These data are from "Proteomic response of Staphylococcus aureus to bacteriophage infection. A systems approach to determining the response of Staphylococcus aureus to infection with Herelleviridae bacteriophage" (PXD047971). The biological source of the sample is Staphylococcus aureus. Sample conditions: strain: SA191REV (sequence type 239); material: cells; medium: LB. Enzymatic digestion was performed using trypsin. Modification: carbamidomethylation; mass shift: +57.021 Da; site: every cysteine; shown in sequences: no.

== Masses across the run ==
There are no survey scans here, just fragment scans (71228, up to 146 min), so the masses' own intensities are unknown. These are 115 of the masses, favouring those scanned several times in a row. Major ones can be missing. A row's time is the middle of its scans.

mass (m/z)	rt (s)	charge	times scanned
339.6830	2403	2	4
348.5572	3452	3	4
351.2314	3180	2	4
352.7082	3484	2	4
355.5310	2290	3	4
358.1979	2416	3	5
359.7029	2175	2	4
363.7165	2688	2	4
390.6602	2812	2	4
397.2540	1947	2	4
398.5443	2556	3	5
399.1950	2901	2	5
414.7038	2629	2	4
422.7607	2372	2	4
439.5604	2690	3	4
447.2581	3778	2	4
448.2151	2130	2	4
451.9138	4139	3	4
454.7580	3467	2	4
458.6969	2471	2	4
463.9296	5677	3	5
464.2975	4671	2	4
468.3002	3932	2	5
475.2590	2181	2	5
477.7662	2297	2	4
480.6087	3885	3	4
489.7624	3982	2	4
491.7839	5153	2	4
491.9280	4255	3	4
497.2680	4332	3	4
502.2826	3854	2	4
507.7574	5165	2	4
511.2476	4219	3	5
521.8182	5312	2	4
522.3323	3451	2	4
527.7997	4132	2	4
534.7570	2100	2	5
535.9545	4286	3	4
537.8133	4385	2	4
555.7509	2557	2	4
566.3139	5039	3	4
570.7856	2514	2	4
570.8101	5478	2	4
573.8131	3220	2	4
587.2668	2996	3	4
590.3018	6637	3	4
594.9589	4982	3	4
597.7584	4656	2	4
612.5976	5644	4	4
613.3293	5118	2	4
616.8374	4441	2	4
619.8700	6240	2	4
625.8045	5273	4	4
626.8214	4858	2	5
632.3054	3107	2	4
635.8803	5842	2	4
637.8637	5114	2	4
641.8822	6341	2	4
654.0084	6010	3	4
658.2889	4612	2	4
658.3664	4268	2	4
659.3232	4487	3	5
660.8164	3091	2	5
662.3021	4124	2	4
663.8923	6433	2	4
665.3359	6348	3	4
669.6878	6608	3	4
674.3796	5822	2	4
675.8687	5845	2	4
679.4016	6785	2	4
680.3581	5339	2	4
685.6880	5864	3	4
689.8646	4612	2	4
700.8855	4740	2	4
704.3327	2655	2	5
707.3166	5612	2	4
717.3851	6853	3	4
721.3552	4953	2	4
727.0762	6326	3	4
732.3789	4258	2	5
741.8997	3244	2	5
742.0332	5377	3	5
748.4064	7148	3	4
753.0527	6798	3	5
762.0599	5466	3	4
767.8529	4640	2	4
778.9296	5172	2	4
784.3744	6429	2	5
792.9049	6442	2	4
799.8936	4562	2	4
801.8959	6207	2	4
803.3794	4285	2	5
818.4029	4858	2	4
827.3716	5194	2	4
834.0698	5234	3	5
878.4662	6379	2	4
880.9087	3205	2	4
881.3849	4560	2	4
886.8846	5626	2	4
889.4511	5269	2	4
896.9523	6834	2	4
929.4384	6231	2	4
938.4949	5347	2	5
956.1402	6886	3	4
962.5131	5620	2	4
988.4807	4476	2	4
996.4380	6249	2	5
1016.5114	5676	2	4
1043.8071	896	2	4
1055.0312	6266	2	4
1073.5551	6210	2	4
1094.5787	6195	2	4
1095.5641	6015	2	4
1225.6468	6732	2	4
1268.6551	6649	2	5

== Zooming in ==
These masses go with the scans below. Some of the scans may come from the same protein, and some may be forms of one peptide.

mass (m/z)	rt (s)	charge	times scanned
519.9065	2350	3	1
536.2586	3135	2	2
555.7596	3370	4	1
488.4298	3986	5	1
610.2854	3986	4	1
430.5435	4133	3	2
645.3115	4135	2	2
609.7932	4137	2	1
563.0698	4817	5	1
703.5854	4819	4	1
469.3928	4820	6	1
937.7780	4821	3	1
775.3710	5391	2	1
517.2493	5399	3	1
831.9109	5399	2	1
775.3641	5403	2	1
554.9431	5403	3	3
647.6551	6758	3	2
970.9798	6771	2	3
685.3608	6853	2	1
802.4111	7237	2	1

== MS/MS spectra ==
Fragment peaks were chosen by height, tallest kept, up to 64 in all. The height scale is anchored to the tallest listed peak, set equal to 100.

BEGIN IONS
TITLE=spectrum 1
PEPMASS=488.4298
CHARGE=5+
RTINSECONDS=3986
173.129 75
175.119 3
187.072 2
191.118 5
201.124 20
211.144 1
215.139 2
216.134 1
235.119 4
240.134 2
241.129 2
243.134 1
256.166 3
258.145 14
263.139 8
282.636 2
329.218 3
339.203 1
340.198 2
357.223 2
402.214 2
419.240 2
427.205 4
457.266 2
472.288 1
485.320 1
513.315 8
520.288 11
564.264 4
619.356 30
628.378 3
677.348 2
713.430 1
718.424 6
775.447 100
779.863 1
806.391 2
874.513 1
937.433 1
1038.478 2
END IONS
Top candidate: AFDALEPHFDKETMEIHHDR
How sure: 90%
Ion assignments: a2 at 191.118; y4 at 564.264; y3 at 427.205; y1 at 175.119; y5 at 677.348; y6 at 806.391; y4^2 at 282.636; y8 at 1038.478; y7 at 937.433

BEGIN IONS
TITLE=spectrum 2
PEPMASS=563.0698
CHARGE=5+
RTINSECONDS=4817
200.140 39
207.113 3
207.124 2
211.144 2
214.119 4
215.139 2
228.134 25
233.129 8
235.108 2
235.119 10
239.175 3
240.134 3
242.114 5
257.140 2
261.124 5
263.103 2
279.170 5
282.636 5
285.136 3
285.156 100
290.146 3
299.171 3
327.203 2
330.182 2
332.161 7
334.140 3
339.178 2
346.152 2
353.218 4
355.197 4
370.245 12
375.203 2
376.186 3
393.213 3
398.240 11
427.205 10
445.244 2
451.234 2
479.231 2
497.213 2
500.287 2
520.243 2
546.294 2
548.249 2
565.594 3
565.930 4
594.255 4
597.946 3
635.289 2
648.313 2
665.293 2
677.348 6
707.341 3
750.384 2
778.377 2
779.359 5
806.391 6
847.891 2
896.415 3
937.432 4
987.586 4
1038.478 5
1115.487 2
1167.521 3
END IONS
Compared with scan 1, this peptide measures about 373.20 Da heavier. Recurring here: that scan's y3, y4^2, y5, y6, y7 and y8.
Top candidate: LPYAFDALEPHFDKETMEIHHDR
How sure: 99%
Ion assignments: y3 at 427.205; y5 at 677.348; y6 at 806.391; y4^2 at 282.636; y12^2 at 779.359; y8 at 1038.478; y13^3 isotope at 565.930; y7 at 937.432; y14^2 at 896.415; y14^3 at 597.946; y13^3 at 565.594; b6 at 707.341; y2 at 290.146; y9 at 1167.521; y5^2 at 339.178; y13^2 at 847.891; b4 at 445.244; y10^2 at 648.313; b7 at 778.377; b2 at 211.144; a7 at 750.384

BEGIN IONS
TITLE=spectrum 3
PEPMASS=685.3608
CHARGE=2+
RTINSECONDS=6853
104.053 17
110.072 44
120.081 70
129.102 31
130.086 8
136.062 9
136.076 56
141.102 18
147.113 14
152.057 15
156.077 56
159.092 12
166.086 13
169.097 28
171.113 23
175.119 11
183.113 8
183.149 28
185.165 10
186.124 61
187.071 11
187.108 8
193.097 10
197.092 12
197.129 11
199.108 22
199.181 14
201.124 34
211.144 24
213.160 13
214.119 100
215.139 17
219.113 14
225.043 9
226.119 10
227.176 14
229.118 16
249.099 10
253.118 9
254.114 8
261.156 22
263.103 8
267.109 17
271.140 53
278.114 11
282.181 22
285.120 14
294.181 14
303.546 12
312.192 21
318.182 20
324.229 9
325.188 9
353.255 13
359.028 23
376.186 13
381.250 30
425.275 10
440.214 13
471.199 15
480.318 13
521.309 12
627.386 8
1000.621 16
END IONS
Top candidate: TPILLFDVWEH
How sure: 99%
Ion assignments: imm(F) at 120.081; y1 at 156.077; imm(H) at 110.072; a2 at 171.113; b2 at 199.108; b3 at 312.192; y2-H2O at 267.109; y3 at 471.199; b3-H2O at 294.181; y2 at 285.120; int(LFD) at 376.186; imm(W) at 159.092; b4 at 425.275; int(PIL) at 324.229

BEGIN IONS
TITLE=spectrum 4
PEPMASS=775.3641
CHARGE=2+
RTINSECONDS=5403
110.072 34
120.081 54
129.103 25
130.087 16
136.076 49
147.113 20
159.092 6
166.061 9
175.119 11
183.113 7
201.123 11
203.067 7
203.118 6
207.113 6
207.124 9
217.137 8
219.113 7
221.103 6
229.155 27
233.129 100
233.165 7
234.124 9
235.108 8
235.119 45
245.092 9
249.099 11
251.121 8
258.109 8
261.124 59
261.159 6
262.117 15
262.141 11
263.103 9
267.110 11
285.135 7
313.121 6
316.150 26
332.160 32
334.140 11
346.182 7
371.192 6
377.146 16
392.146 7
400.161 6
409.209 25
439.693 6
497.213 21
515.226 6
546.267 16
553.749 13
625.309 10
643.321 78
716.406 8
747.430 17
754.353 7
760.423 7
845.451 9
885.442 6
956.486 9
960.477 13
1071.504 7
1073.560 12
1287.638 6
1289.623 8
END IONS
Top candidate: PYAFDALEPHFDK
How sure: 90%
Ion assignments: a2 at 233.129; y5 at 643.321; b2 at 261.124; imm(F) at 120.081; imm(Y) at 136.076; int(PH) at 235.119; imm(H) at 110.072; b3 at 332.160; y3 at 409.209; y1-H2O at 129.103; int(PHFD) at 497.213; y1 at 147.113; y1-NH3 at 130.087; y4 at 546.267; int(AFD) at 334.140; y2 at 262.141; y5-H2O at 625.309; y8 at 956.486; int(PH-CO) at 207.124; int(FD) at 263.103; y11 at 1289.623; int(YA) at 235.108; int(HF) at 285.135; int(AF) at 219.113; y6-H2O at 754.353; y9 at 1071.504; int(HFD) at 400.161; y7 at 885.442; int(YA-CO) at 207.113

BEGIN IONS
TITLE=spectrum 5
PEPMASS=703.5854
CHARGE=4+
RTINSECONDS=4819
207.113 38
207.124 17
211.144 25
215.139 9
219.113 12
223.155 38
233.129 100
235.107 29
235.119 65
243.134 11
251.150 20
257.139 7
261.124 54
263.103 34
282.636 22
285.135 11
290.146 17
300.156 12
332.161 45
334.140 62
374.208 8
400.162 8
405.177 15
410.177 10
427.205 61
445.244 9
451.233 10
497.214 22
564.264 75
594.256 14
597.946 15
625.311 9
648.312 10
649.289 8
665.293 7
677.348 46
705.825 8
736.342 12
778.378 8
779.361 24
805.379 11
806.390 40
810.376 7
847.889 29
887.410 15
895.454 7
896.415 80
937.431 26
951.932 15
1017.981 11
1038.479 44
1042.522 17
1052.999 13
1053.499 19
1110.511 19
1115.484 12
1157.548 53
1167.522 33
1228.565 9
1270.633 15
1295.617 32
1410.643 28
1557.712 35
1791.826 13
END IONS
Same neutral mass as scan 2, at another charge and at about the same time. The peaks in common include that scan's y7, y8, y9, y10^2, y12^2, y13^2, y14^2 and y14^3.
Top candidate: LPYAFDALEPHFDKETMEIHHDR
How sure: 99%
Ion assignments: int(PY-CO) at 233.129; y14^2 at 896.415; y4 at 564.264; int(PH) at 235.119; int(AFD) at 334.140; y3 at 427.205; int(PY) at 261.124; y5 at 677.348; int(PYA) at 332.161; y8 at 1038.479; y6 at 806.390; int(IH-CO) at 223.155; int(YA-CO) at 207.113; y12 at 1557.712; int(FD) at 263.103; y9 at 1167.522; y10 at 1295.617; y13^2 at 847.889; int(YA) at 235.107; y11 at 1410.643; y7 at 937.431; b2 at 211.144; y12^2 at 779.361; int(PHFD) at 497.214; y4^2 at 282.636; int(IH) at 251.150; y17^2 isotope at 1053.499; y18^2 at 1110.511; y2 at 290.146; int(PH-CO) at 207.124; y14^3 at 597.946; y15-H2O^2 at 951.932; int(AFDA) at 405.177; int(PYAFD) at 594.256; y17^2 at 1052.999; y14 at 1791.826; int(AF) at 219.113; int(DAL) at 300.156; int(LE) at 243.134; int(HF) at 285.135; y10^2 at 648.312; y3-NH3 at 410.177; int(PHFDK) at 625.311; b4 at 445.244; int(LE-CO) at 215.139; int(HFD) at 400.162; b3 at 374.208; b7 at 778.378; y11^2 at 705.825; int(HF-CO) at 257.139; int(PYAFDA) at 665.293

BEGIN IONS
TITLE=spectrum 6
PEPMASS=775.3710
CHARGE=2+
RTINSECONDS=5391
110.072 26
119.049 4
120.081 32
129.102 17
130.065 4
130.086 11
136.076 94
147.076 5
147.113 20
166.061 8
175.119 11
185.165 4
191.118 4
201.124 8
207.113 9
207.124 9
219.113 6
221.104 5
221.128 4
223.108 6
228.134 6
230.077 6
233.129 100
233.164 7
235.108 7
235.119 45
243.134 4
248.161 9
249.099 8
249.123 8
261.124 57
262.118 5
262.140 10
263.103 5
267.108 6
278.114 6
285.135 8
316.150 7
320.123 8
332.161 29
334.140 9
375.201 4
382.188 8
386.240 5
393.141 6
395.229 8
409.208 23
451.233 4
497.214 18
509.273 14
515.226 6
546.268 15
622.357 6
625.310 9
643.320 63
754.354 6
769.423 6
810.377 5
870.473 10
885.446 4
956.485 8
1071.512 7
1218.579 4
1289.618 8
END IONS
Same precursor as scan 4 and at about the same time. Recurring here: scan 4's y2, y3, y4, y5, y7, y8, y9 and y11.
Top candidate: PYAFDALEPHFDK
How sure: 99%
Ion assignments: a2 at 233.129; imm(Y) at 136.076; y5 at 643.320; b2 at 261.124; int(PH) at 235.119; imm(F) at 120.081; b3 at 332.161; imm(H) at 110.072; y3 at 409.208; y1 at 147.113; int(PHFD) at 497.214; y1-H2O at 129.102; y4 at 546.268; y1-NH3 at 130.086; y2 at 262.140; int(AFD) at 334.140; y5-H2O at 625.310; int(YA-CO) at 207.113; int(PH-CO) at 207.124; int(HF) at 285.135; y11 at 1289.618; int(PHF) at 382.188; y8 at 956.485; int(YA) at 235.108; y9 at 1071.512; int(AF) at 219.113; y6-H2O at 754.354; int(FD) at 263.103; y10 at 1218.579; int(LE) at 243.134; int(AF-CO) at 191.118; y7 at 885.446

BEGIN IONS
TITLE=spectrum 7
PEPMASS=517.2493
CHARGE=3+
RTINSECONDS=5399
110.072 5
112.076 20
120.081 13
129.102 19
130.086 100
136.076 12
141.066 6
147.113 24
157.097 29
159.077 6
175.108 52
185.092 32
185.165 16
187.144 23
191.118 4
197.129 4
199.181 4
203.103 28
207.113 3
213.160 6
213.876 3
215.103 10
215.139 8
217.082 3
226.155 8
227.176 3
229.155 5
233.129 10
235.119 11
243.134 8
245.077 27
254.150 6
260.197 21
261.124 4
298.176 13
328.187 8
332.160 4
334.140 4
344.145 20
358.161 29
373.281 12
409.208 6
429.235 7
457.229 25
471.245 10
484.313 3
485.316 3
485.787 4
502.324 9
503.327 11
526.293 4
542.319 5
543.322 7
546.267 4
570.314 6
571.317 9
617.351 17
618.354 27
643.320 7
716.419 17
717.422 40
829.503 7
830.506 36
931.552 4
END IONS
The same neutral mass as scan 6, in a different charge state and at about the same time. Recurring here: scan 6's b2, b3, y1, y3, y4 and y5.
Top candidate: PYAFDALEPHFDK
How sure: 99%
Ion assignments: y1-NH3 at 130.086; y1 at 147.113; y1-H2O at 129.102; imm(F) at 120.081; imm(Y) at 136.076; a2 at 233.129; y5 at 643.320; y3 at 409.208; imm(H) at 110.072; b2 at 261.124; b3 at 332.160; int(AFD) at 334.140; y4 at 546.267

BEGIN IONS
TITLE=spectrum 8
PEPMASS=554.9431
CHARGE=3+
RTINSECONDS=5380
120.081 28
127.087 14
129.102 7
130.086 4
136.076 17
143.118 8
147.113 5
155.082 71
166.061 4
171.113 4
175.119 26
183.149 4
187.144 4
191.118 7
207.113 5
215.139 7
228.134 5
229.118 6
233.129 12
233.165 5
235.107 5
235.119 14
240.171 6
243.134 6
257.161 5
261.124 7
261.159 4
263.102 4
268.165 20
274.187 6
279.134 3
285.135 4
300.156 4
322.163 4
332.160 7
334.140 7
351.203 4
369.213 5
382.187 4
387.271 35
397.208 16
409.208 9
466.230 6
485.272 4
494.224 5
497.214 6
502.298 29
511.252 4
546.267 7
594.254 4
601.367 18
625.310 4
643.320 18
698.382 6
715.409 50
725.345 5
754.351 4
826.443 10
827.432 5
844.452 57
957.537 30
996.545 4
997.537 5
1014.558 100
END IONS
Compared with scan 6, this peptide measures about 113.08 Da heavier. Recurring here: that scan's y1, y3, y4 and y5.
Top candidate: LPYAFDALEPHFDK
How sure: 90%
Ion assignments: imm(F) at 120.081; y5 at 643.320; imm(Y) at 136.076; y3 at 409.208; y1-H2O at 129.102; y4 at 546.267; y1 at 147.113; y6-H2O at 754.351; y1-NH3 at 130.086; y5^2 at 322.163; y5-H2O at 625.310; a2 at 183.149

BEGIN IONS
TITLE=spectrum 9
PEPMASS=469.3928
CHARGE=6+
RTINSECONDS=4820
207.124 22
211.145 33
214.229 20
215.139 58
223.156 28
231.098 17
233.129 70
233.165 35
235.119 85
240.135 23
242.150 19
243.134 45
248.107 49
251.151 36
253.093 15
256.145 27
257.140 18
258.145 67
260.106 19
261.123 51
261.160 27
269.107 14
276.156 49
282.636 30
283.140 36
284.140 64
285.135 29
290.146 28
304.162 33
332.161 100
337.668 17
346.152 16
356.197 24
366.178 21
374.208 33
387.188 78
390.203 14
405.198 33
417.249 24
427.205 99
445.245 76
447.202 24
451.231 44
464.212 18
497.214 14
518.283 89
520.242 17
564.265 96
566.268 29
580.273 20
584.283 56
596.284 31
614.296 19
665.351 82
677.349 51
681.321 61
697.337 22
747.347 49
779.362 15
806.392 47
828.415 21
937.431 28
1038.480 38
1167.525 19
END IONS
The same neutral mass as scan 2, at another charge and at about the same time. Shared peaks include that scan's y3, y4^2, y5, y6, y7, y8, y9 and y12^2.
Top candidate: LPYAFDALEPHFDKETMEIHHDR
How sure: 99%
Ion assignments: int(PYA) at 332.161; y3 at 427.205; y4 at 564.265; b4 at 445.245; y5 at 677.349; y6 at 806.392; y8 at 1038.480; b3 at 374.208; b2 at 211.145; y4^2 at 282.636; y7 at 937.431; y2 at 290.146; a4 at 417.249; b3-H2O at 356.197; y9 at 1167.525; int(FDKE) at 520.242; y12^2 at 779.362; int(PHFD) at 497.214

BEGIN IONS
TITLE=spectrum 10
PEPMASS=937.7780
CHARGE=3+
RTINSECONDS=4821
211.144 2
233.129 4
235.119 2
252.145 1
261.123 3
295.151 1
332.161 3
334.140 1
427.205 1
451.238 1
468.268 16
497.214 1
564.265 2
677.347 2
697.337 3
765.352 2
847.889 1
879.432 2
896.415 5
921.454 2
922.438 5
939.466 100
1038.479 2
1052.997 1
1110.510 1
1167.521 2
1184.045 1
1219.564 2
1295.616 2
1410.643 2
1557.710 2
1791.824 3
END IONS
The same neutral mass as scan 5, in a different charge state and at about the same time. Shared peaks include scan 5's y10, y11, y12, y13^2, y14, y14^2, y17^2 and y18^2.
Top candidate: LPYAFDALEPHFDKETMEIHHDR
How sure: 99%
Ion assignments: y14^2 at 896.415; y14 at 1791.824; y10 at 1295.616; y11 at 1410.643; y8 at 1038.479; y4 at 564.265; y12 at 1557.710; b2 at 211.144; y9 at 1167.521; y5 at 677.347; y20^2 at 1219.564; y17^2 at 1052.997; y3 at 427.205; y19^2 at 1184.045; y13^2 at 847.889; y18^2 at 1110.510

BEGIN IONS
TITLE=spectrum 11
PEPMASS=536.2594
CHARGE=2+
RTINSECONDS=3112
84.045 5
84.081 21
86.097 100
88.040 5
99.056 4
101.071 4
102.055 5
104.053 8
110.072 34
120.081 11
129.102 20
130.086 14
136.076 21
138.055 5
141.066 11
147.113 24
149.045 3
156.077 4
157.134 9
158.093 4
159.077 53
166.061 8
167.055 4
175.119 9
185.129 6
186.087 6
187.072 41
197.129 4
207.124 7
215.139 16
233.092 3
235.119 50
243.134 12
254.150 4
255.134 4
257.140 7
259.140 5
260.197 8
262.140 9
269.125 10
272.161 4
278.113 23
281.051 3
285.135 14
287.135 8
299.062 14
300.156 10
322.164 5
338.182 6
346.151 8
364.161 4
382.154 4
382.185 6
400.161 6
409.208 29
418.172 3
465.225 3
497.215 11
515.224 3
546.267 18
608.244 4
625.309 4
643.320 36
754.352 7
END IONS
Relative to scan 4, this peptide measures about 478.21 Da lighter. Shared peaks include that scan's y1, y2, y3, y4 and y5.
Top candidate: DALEPHFDK
How sure: 99%
Ion assignments: imm(L/I) at 86.097; a2 at 159.077; int(PH) at 235.119; b2 at 187.072; y5 at 643.320; imm(H) at 110.072; y3 at 409.208; y1 at 147.113; imm(K-NH3) at 84.081; y1-H2O at 129.102; y4 at 546.267; int(LE-CO) at 215.139; y1-NH3 at 130.086; int(HF) at 285.135; int(LE) at 243.134; imm(F) at 120.081; int(PHFD) at 497.215; b3 at 300.156; int(AL-CO) at 157.134; y2 at 262.140; int(EPH-H2O) at 346.151; int(HF-CO) at 257.140; int(PH-CO) at 207.124; y6-H2O at 754.352; int(PHF) at 382.185; int(HFD) at 400.161; int(AL) at 185.129; imm(E) at 102.055; imm(E-H2O) at 84.045; a1 at 88.040; y5^2 at 322.164; y5-H2O at 625.309; int(EPH) at 364.161; a3 at 272.161

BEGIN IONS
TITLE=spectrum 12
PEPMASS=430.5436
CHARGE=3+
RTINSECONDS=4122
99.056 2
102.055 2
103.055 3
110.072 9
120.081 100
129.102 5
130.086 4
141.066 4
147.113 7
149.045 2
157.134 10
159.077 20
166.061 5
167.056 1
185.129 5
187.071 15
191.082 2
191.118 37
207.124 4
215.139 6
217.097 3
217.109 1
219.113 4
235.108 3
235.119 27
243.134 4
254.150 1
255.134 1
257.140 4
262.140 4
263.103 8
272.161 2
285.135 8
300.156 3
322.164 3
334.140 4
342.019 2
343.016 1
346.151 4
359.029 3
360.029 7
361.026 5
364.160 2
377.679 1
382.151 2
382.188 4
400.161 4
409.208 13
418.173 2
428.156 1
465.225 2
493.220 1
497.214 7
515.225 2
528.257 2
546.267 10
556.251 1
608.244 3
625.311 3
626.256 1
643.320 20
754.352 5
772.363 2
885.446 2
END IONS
Relative to scan 11, the neutral mass is about 218.10 Da heavier. The peaks in common include scan 11's y1, y2, y3, y4, y5 and y5^2.
Top candidate: AFDALEPHFDK
How sure: 99%
Ion assignments: imm(F) at 120.081; a2 at 191.118; int(PH) at 235.119; int(DA-CO) at 159.077; y5 at 643.320; int(DA) at 187.071; y3 at 409.208; int(AL-CO) at 157.134; y4 at 546.267; imm(H) at 110.072; int(FD) at 263.103; int(HF) at 285.135; y1 at 147.113; int(PHFD) at 497.214; int(LE-CO) at 215.139; y6-H2O at 754.352; y1-H2O at 129.102; int(AL) at 185.129; int(EPH-H2O) at 346.151; y1-NH3 at 130.086; int(HF-CO) at 257.140; int(PH-CO) at 207.124; b2 at 219.113; int(PHF) at 382.188; y2 at 262.140; b3 at 334.140; int(HFD) at 400.161; int(LE) at 243.134; int(DAL) at 300.156; y5-H2O at 625.311; int(FD-CO) at 235.108; y5^2 at 322.164; imm(E) at 102.055; y4-H2O at 528.257; int(EPH) at 364.160; y7 at 885.446; y6 at 772.363; y6-H2O^2 at 377.679

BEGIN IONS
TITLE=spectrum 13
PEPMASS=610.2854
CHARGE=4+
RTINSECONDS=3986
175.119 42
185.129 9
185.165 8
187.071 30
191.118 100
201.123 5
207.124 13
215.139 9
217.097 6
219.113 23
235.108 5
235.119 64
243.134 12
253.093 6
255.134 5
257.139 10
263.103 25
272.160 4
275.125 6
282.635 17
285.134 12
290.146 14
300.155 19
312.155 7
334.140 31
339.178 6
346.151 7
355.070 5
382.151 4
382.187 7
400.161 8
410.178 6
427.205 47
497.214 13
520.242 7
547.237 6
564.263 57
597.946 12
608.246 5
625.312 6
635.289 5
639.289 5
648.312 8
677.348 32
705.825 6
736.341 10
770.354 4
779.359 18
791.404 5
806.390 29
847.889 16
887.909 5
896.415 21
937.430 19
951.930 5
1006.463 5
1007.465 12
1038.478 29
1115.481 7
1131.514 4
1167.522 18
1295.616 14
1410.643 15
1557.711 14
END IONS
Same neutral mass as scan 1, in a different charge state and at about the same time. Shared peaks include that scan's y1, y3, y4, y4^2, y5, y6, y7 and y8.
Top candidate: AFDALEPHFDKETMEIHHDR
How sure: 99%
Ion assignments: a2 at 191.118; int(PH) at 235.119; y4 at 564.263; y3 at 427.205; y1 at 175.119; y5 at 677.348; b3 at 334.140; int(DA) at 187.071; y8 at 1038.478; y6 at 806.390; int(FD) at 263.103; b2 at 219.113; y14^2 at 896.415; y7 at 937.430; int(DAL) at 300.155; y9 at 1167.522; y12^2 at 779.359; y4^2 at 282.635; y13^2 at 847.889; y11 at 1410.643; y2 at 290.146; y12 at 1557.711; y10 at 1295.616; int(PHFD) at 497.214; int(PH-CO) at 207.124; y14^3 at 597.946; int(HF) at 285.134; int(LE) at 243.134; int(HF-CO) at 257.139; int(AL) at 185.129; int(LE-CO) at 215.139; int(HFD) at 400.161; y10^2 at 648.312; int(FDKE) at 520.242; int(PHF) at 382.187; y3-NH3 at 410.178; y5^2 at 339.178; y11^2 at 705.825; int(HD) at 253.093; int(HH) at 275.125; int(PHFDK) at 625.312; y4-NH3 at 547.237; int(FD-CO) at 235.108; b17^2 at 1006.463; y15-H2O^2 at 951.930; y14-NH3^2 at 887.909; y12-H2O^2 at 770.354

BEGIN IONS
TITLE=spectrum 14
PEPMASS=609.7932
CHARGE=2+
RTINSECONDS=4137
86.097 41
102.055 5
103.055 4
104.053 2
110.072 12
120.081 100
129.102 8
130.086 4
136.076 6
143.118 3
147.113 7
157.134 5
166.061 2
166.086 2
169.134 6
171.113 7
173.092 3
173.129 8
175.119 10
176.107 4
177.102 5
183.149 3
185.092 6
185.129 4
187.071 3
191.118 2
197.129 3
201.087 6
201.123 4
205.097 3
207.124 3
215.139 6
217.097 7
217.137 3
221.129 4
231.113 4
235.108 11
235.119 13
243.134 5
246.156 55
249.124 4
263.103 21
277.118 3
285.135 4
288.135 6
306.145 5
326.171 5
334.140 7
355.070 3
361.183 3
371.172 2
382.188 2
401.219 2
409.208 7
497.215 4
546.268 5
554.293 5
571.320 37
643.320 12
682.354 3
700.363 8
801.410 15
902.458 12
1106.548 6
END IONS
Compared with scan 12, this peptide measures about 71.04 Da lighter. The peaks in common include scan 12's y1, y3, y4 and y5. Moved by the same mass: scan 12's b3 to 263.103 (b2 here).
Top candidate: FDALEPHFDK
How sure: 80%
Ion assignments: imm(F) at 120.081; imm(L/I) at 86.097; b2 at 263.103; int(PH) at 235.119; y5 at 643.320; imm(H) at 110.072; a2 at 235.108; y1-H2O at 129.102; y3 at 409.208; y1 at 147.113; b3 at 334.140; int(LE-CO) at 215.139; int(LE) at 243.134; imm(E) at 102.055; int(AL-CO) at 157.134; y4 at 546.268; a3 at 306.145; int(PHFD) at 497.215; y1-NH3 at 130.086; int(AL) at 185.129; int(HF) at 285.135; int(PH-CO) at 207.124; int(DA) at 187.071; int(PHF) at 382.188

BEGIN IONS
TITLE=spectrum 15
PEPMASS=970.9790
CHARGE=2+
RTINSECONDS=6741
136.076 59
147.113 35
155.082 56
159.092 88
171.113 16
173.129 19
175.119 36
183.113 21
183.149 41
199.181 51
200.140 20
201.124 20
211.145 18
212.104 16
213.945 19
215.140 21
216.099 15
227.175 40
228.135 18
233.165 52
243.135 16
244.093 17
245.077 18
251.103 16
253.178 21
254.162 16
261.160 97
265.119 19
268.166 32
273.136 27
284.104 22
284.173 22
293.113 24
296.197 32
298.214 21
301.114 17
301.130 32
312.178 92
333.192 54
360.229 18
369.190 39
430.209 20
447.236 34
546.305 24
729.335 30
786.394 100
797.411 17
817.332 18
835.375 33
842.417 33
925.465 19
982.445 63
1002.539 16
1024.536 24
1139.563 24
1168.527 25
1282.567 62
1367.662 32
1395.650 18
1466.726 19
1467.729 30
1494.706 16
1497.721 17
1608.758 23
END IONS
Top candidate: RPDYMTAFWNIVNWK
How sure: 99%
Ion assignments: imm(W) at 159.092; b8 at 982.445; b10 at 1282.567; imm(Y) at 136.076; y2 at 333.192; b3 at 369.190; y1 at 147.113; y3 at 447.236; b7 at 835.375; a11 at 1367.662; a12 isotope at 1467.729; b9 at 1168.527; y4 at 546.305; b13 at 1608.758; y3-NH3 at 430.209; a12 at 1466.726; b11 at 1395.650; b2 at 254.162; b12 at 1494.706

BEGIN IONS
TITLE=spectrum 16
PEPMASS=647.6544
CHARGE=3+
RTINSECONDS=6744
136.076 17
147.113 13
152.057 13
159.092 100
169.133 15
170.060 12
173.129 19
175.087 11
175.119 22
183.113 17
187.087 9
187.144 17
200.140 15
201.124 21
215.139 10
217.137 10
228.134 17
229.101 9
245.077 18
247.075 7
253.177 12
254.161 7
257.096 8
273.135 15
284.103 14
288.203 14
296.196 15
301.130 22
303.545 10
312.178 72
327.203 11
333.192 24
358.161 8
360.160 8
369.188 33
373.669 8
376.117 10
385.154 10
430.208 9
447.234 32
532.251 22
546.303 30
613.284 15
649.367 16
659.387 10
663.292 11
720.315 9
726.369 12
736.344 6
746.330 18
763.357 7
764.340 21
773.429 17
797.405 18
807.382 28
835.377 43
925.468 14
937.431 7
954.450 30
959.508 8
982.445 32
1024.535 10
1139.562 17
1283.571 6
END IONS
The same neutral mass as scan 15, in a different charge state and at about the same time. Recurring here: that scan's b2, b3, b7, b8, y1, y2, y3 and y4.
Top candidate: RPDYMTAFWNIVNWK
How sure: 99%
Ion assignments: imm(W) at 159.092; b7 at 835.377; b3 at 369.188; b8 at 982.445; y3 at 447.234; a8 at 954.450; y4 at 546.303; a7 at 807.382; y2 at 333.192; int(WN) at 301.130; b4 at 532.251; b6 at 764.340; b6-H2O at 746.330; y6 at 773.429; imm(Y) at 136.076; int(NI) at 228.134; int(NI-CO) at 200.140; int(WN-CO) at 273.135; y1 at 147.113; b5 at 663.292; int(NIV) at 327.203; y5 at 659.387; y3-NH3 at 430.208; y7 at 959.508; b6-H2O^2 at 373.669; b2 at 254.161; a6 at 736.344

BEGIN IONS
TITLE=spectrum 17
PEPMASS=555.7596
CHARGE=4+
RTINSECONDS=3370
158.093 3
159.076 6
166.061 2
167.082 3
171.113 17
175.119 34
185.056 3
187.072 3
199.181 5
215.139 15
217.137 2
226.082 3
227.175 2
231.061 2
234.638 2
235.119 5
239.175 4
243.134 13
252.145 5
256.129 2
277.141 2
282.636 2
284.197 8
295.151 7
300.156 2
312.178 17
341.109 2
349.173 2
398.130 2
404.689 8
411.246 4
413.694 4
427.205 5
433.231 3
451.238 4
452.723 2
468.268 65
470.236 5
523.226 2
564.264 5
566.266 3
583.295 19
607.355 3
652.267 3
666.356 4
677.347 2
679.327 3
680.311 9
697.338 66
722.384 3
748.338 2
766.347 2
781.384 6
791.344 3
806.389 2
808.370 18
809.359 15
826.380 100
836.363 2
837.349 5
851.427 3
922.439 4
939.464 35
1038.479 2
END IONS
Against scan 13, the neutral mass is about 218.10 Da lighter. The peaks in common include that scan's y1, y3, y4, y4^2, y5, y6 and y8.
Top candidate: DALEPHFDKETMEIHHDR
How sure: 90%
Ion assignments: y1 at 175.119; a2 at 159.076; y3 at 427.205; y4 at 564.264; b2 at 187.072; y1-NH3 at 158.093; b3 at 300.156; y8 at 1038.479; y6 at 806.389; y5 at 677.347; y4^2 at 282.636

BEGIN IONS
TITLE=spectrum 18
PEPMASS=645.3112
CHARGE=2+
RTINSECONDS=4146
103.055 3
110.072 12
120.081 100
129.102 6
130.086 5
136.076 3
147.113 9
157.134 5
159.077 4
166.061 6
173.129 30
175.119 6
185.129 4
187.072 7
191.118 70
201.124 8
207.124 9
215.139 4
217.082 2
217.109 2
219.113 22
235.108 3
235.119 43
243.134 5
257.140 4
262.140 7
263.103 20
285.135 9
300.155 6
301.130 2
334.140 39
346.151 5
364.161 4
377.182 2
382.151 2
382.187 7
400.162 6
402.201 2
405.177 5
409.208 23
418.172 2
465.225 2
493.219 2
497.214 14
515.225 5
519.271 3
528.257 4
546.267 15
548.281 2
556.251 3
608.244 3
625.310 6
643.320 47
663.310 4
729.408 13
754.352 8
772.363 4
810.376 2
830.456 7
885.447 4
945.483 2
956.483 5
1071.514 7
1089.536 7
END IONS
Same neutral mass as scan 12, in a different charge state and at about the same time. Recurring here: scan 12's b3, y1, y2, y3, y4, y5, y6 and y7.
Top candidate: AFDALEPHFDK
How sure: 99%
Ion assignments: imm(F) at 120.081; a2 at 191.118; y5 at 643.320; int(PH) at 235.119; b3 at 334.140; y3 at 409.208; b2 at 219.113; int(FD) at 263.103; y4 at 546.267; int(PHFD) at 497.214; imm(H) at 110.072; y1 at 147.113; int(PH-CO) at 207.124; int(HF) at 285.135; y6-H2O at 754.352; int(PHF) at 382.187; y9 at 1071.514; y2 at 262.140; int(DA) at 187.072; y1-H2O at 129.102; int(DAL) at 300.155; y5-H2O at 625.310; int(HFD) at 400.162; y1-NH3 at 130.086; int(EPH-H2O) at 346.151; y8 at 956.483; int(LE) at 243.134; b4 at 405.177; int(AL-CO) at 157.134; int(HF-CO) at 257.140; y7 at 885.447; int(DA-CO) at 159.077; int(AL) at 185.129; int(LE-CO) at 215.139; y6 at 772.363; int(EPH) at 364.161; y4-H2O at 528.257; int(FD-CO) at 235.108; a4 at 377.182

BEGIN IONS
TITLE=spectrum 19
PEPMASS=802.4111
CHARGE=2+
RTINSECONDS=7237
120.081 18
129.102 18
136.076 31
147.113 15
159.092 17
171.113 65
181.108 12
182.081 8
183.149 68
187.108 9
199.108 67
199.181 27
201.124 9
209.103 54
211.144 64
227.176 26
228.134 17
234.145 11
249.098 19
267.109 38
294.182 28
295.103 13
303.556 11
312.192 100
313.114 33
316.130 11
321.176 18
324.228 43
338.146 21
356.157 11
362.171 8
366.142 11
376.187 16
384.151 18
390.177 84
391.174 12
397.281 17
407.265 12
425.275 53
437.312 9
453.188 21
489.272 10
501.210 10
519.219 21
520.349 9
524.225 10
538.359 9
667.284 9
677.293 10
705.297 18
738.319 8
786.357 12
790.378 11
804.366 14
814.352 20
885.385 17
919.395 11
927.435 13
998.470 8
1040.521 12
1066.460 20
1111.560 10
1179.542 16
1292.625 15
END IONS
Compared with scan 3, the neutral mass is about 234.10 Da heavier. The peaks in common include scan 3's b2, b3 and b4. Shifted by that mass: that scan's y1 to 390.177 (y3 here), y2 to 519.219 (y4 here), y3 to 705.297 (y5 here).
Top candidate: TPILLFDVWEHAY
How sure: 99%
Ion assignments: b3 at 312.192; y3 at 390.177; int(PI-CO) at 183.149; b2 at 199.108; a2 at 171.113; int(PI) at 211.144; int(HA) at 209.103; b4 at 425.275; int(PIL) at 324.228; int(EH) at 267.109; imm(Y) at 136.076; b3-H2O at 294.182; int(IL-CO) at 199.181; int(IL) at 227.176; int(EHA) at 338.146; int(WEH) at 453.188; y4 at 519.219; y8 at 1066.460; int(EH-H2O) at 249.098; y5 at 705.297; imm(F) at 120.081; a4 at 397.281; imm(W) at 159.092; int(LFD) at 376.187; y9 at 1179.542; y10 at 1292.625; y6 at 804.366; int(HA-CO) at 181.108; y6-H2O at 786.357; b4-H2O at 407.265; y7 at 919.395; int(WE) at 316.130; y4-H2O at 501.210; int(WEHA) at 524.225; int(LLFD) at 489.272; int(PILL) at 437.312; b5-H2O at 520.349; b5 at 538.359; int(FDV) at 362.171; y1 at 182.081

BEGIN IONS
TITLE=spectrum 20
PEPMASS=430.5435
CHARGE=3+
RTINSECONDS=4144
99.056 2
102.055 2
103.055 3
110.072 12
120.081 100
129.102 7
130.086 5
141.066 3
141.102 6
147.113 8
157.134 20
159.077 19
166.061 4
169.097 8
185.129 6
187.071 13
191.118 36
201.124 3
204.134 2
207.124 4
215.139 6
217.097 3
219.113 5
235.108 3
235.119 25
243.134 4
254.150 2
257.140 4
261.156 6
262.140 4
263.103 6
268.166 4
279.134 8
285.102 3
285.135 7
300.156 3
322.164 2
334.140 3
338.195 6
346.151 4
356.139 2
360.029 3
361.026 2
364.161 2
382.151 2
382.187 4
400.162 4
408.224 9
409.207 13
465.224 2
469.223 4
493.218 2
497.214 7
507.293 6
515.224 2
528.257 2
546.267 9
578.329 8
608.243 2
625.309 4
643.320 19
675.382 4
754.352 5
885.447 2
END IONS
Same precursor as scan 12 and at about the same time. Recurring here: that scan's b3, y1, y2, y3, y4, y5, y5^2 and y7.
Top candidate: AFDALEPHFDK
How sure: 99%
Ion assignments: imm(F) at 120.081; a2 at 191.118; int(PH) at 235.119; int(AL-CO) at 157.134; int(DA-CO) at 159.077; y5 at 643.320; y3 at 409.207; int(DA) at 187.071; imm(H) at 110.072; y4 at 546.267; y1 at 147.113; y1-H2O at 129.102; int(HF) at 285.135; int(PHFD) at 497.214; int(FD) at 263.103; int(LE-CO) at 215.139; int(AL) at 185.129; y1-NH3 at 130.086; b2 at 219.113; y6-H2O at 754.352; int(PHF) at 382.187; int(EPH-H2O) at 346.151; y2 at 262.140; int(HF-CO) at 257.140; int(LE) at 243.134; int(PH-CO) at 207.124; int(HFD) at 400.162; y5-H2O at 625.309; b3 at 334.140; int(DAL) at 300.156; int(FD-CO) at 235.108; imm(E) at 102.055; int(EPH) at 364.161; y7 at 885.447; y4-H2O at 528.257; y5^2 at 322.164

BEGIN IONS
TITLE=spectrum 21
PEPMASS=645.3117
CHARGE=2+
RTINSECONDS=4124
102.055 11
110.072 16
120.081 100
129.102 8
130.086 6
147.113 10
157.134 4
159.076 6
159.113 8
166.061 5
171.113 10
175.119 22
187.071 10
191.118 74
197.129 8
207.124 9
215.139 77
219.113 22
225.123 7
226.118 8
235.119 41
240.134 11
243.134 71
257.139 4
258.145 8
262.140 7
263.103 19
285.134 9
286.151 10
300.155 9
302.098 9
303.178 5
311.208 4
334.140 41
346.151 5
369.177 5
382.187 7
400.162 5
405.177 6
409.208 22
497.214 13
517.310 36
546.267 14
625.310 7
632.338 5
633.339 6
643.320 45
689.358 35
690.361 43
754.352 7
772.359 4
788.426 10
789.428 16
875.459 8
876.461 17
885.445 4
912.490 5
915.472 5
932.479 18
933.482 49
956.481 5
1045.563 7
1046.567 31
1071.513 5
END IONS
Same neutral mass as scan 12, at another charge and at about the same time. Shared peaks include that scan's b3, y1, y2, y3, y4, y5, y6 and y7.
Top candidate: AFDALEPHFDK
How sure: 99%
Ion assignments: imm(F) at 120.081; a2 at 191.118; y5 at 643.320; b3 at 334.140; b2 at 219.113; y3 at 409.208; imm(H) at 110.072; y4 at 546.267; int(PHFD) at 497.214; imm(E) at 102.055; y1 at 147.113; int(DAL) at 300.155; y1-H2O at 129.102; y6-H2O at 754.352; int(PHF) at 382.187; y5-H2O at 625.310; y2 at 262.140; y1-NH3 at 130.086; b4 at 405.177; y9 at 1071.513; int(HFD) at 400.162; y8 at 956.481; y7 at 885.445; y6 at 772.359

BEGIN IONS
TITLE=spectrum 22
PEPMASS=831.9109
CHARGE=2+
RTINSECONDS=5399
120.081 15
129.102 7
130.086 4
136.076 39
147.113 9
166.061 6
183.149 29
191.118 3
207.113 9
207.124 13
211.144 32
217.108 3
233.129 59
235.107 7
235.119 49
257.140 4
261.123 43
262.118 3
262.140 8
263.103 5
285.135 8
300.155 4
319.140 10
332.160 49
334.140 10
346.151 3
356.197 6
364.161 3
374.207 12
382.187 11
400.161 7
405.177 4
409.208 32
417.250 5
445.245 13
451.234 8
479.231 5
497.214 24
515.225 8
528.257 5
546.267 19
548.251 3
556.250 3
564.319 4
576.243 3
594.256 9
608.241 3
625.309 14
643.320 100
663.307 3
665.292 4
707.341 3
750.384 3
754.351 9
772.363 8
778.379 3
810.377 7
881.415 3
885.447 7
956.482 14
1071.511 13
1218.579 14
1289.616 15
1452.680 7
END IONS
Same neutral mass as scan 8, in a different charge state and at about the same time. Shared peaks include that scan's y1, y3, y4 and y5.
Top candidate: LPYAFDALEPHFDK
How sure: 99%
Ion assignments: y5 at 643.320; int(PY-CO) at 233.129; int(PH) at 235.119; int(PYA) at 332.160; int(PY) at 261.123; imm(Y) at 136.076; b2 at 211.144; y3 at 409.208; a2 at 183.149; int(PHFD) at 497.214; y4 at 546.267; imm(F) at 120.081; y11 at 1289.616; y8 at 956.482; y10 at 1218.579; y5-H2O at 625.309; y9 at 1071.511; b4 at 445.245; int(PH-CO) at 207.124; b3 at 374.207; int(PHF) at 382.187; int(AFD) at 334.140; y1 at 147.113; int(YA-CO) at 207.113; y6-H2O at 754.351; int(PYAFD) at 594.256; int(HF) at 285.135; y6 at 772.363; y2 at 262.140; y12 at 1452.680; y7 at 885.447; int(YA) at 235.107; int(HFD) at 400.161; y1-H2O at 129.102; b3-H2O at 356.197; a4 at 417.250; int(PYAF) at 479.231; int(FD) at 263.103; y4-H2O at 528.257; y1-NH3 at 130.086; int(PYAFDA) at 665.292; int(AFDA) at 405.177; int(DAL) at 300.155; int(HF-CO) at 257.140; int(EPH) at 364.161; b7 at 778.379; a7 at 750.384; int(EPH-H2O) at 346.151; b6 at 707.341

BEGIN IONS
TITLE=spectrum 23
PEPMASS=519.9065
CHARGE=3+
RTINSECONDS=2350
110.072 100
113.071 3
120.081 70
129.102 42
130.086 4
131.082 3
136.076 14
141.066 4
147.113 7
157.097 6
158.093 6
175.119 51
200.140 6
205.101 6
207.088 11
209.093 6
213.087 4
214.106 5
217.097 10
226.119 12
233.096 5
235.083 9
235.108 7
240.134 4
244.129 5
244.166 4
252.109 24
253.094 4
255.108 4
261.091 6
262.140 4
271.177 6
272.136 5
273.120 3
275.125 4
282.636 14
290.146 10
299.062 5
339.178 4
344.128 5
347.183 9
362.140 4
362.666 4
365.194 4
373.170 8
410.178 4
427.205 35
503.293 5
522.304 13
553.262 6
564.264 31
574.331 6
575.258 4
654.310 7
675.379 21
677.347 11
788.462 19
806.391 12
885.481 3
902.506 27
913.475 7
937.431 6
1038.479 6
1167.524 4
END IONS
Compared with scan 17, this peptide measures about 662.31 Da lighter. The peaks in common include scan 17's y1, y3, y4, y4^2, y5, y6 and y8.
Top candidate: FDKETMEIHHDR
How sure: 99%
Ion assignments: imm(H) at 110.072; imm(F) at 120.081; y1 at 175.119; y3 at 427.205; y4 at 564.264; b4-NH3^2 at 252.109; y4^2 at 282.636; y6 at 806.391; y5 at 677.347; y2 at 290.146; int(DKE) at 373.170; a2 at 235.108; y8 at 1038.479; y7 at 937.431; y1-NH3 at 158.093; y3-H2O^2 at 205.101; int(ME) at 261.091; int(TM) at 233.096; int(DK) at 244.129; y3^2 at 214.106; y2-H2O at 272.136; int(ETM-H2O) at 344.128; y3-NH3 at 410.178; int(ETM) at 362.140; int(HD) at 253.094; y9-H2O^2 at 575.258; y5^2 at 339.178; int(HH) at 275.125; y9 at 1167.524; y2-NH3 at 273.120

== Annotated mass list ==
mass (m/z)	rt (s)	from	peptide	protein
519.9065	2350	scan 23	FDKETMEIHHDR	sodA
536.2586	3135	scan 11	DALEPHFDK	sodA
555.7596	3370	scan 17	DALEPHFDKETMEIHHDR	sodA
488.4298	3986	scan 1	AFDALEPHFDKETMEIHHDR	sodA
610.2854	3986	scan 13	AFDALEPHFDKETMEIHHDR	sodA
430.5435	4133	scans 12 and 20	AFDALEPHFDK	sodA
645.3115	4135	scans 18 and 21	AFDALEPHFDK	sodA
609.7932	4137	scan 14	FDALEPHFDK (uncertain)	sodA, if the peptide is right
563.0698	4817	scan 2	LPYAFDALEPHFDKETMEIHHDR	sodA
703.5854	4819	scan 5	LPYAFDALEPHFDKETMEIHHDR	sodA
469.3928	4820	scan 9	LPYAFDALEPHFDKETMEIHHDR	sodA
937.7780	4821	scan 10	LPYAFDALEPHFDKETMEIHHDR	sodA
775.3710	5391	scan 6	PYAFDALEPHFDK	sodA
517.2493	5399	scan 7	PYAFDALEPHFDK	sodA
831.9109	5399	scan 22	LPYAFDALEPHFDK	sodA
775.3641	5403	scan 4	PYAFDALEPHFDK	sodA
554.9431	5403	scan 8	LPYAFDALEPHFDK	sodA
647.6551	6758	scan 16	RPDYMTAFWNIVNWK	a variant or close relative of sodA
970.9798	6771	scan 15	RPDYMTAFWNIVNWK	a variant or close relative of sodA
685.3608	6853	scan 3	TPILLFDVWEH	a variant or close relative of sodA
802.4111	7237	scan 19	TPILLFDVWEHAY	a variant or close relative of sodA

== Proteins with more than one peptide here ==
- Scans 1, 2, 3, 4, 5, 6, 7, 8, 9, 10, 11, 12, 13, 15, 16, 17, 18, 19, 20, 21, 22 and 23: 11 peptides of Superoxide dismutase [Mn/Fe] 1 (sodA, P0A0J1) or of its close relatives. Scan 14 may belong here too.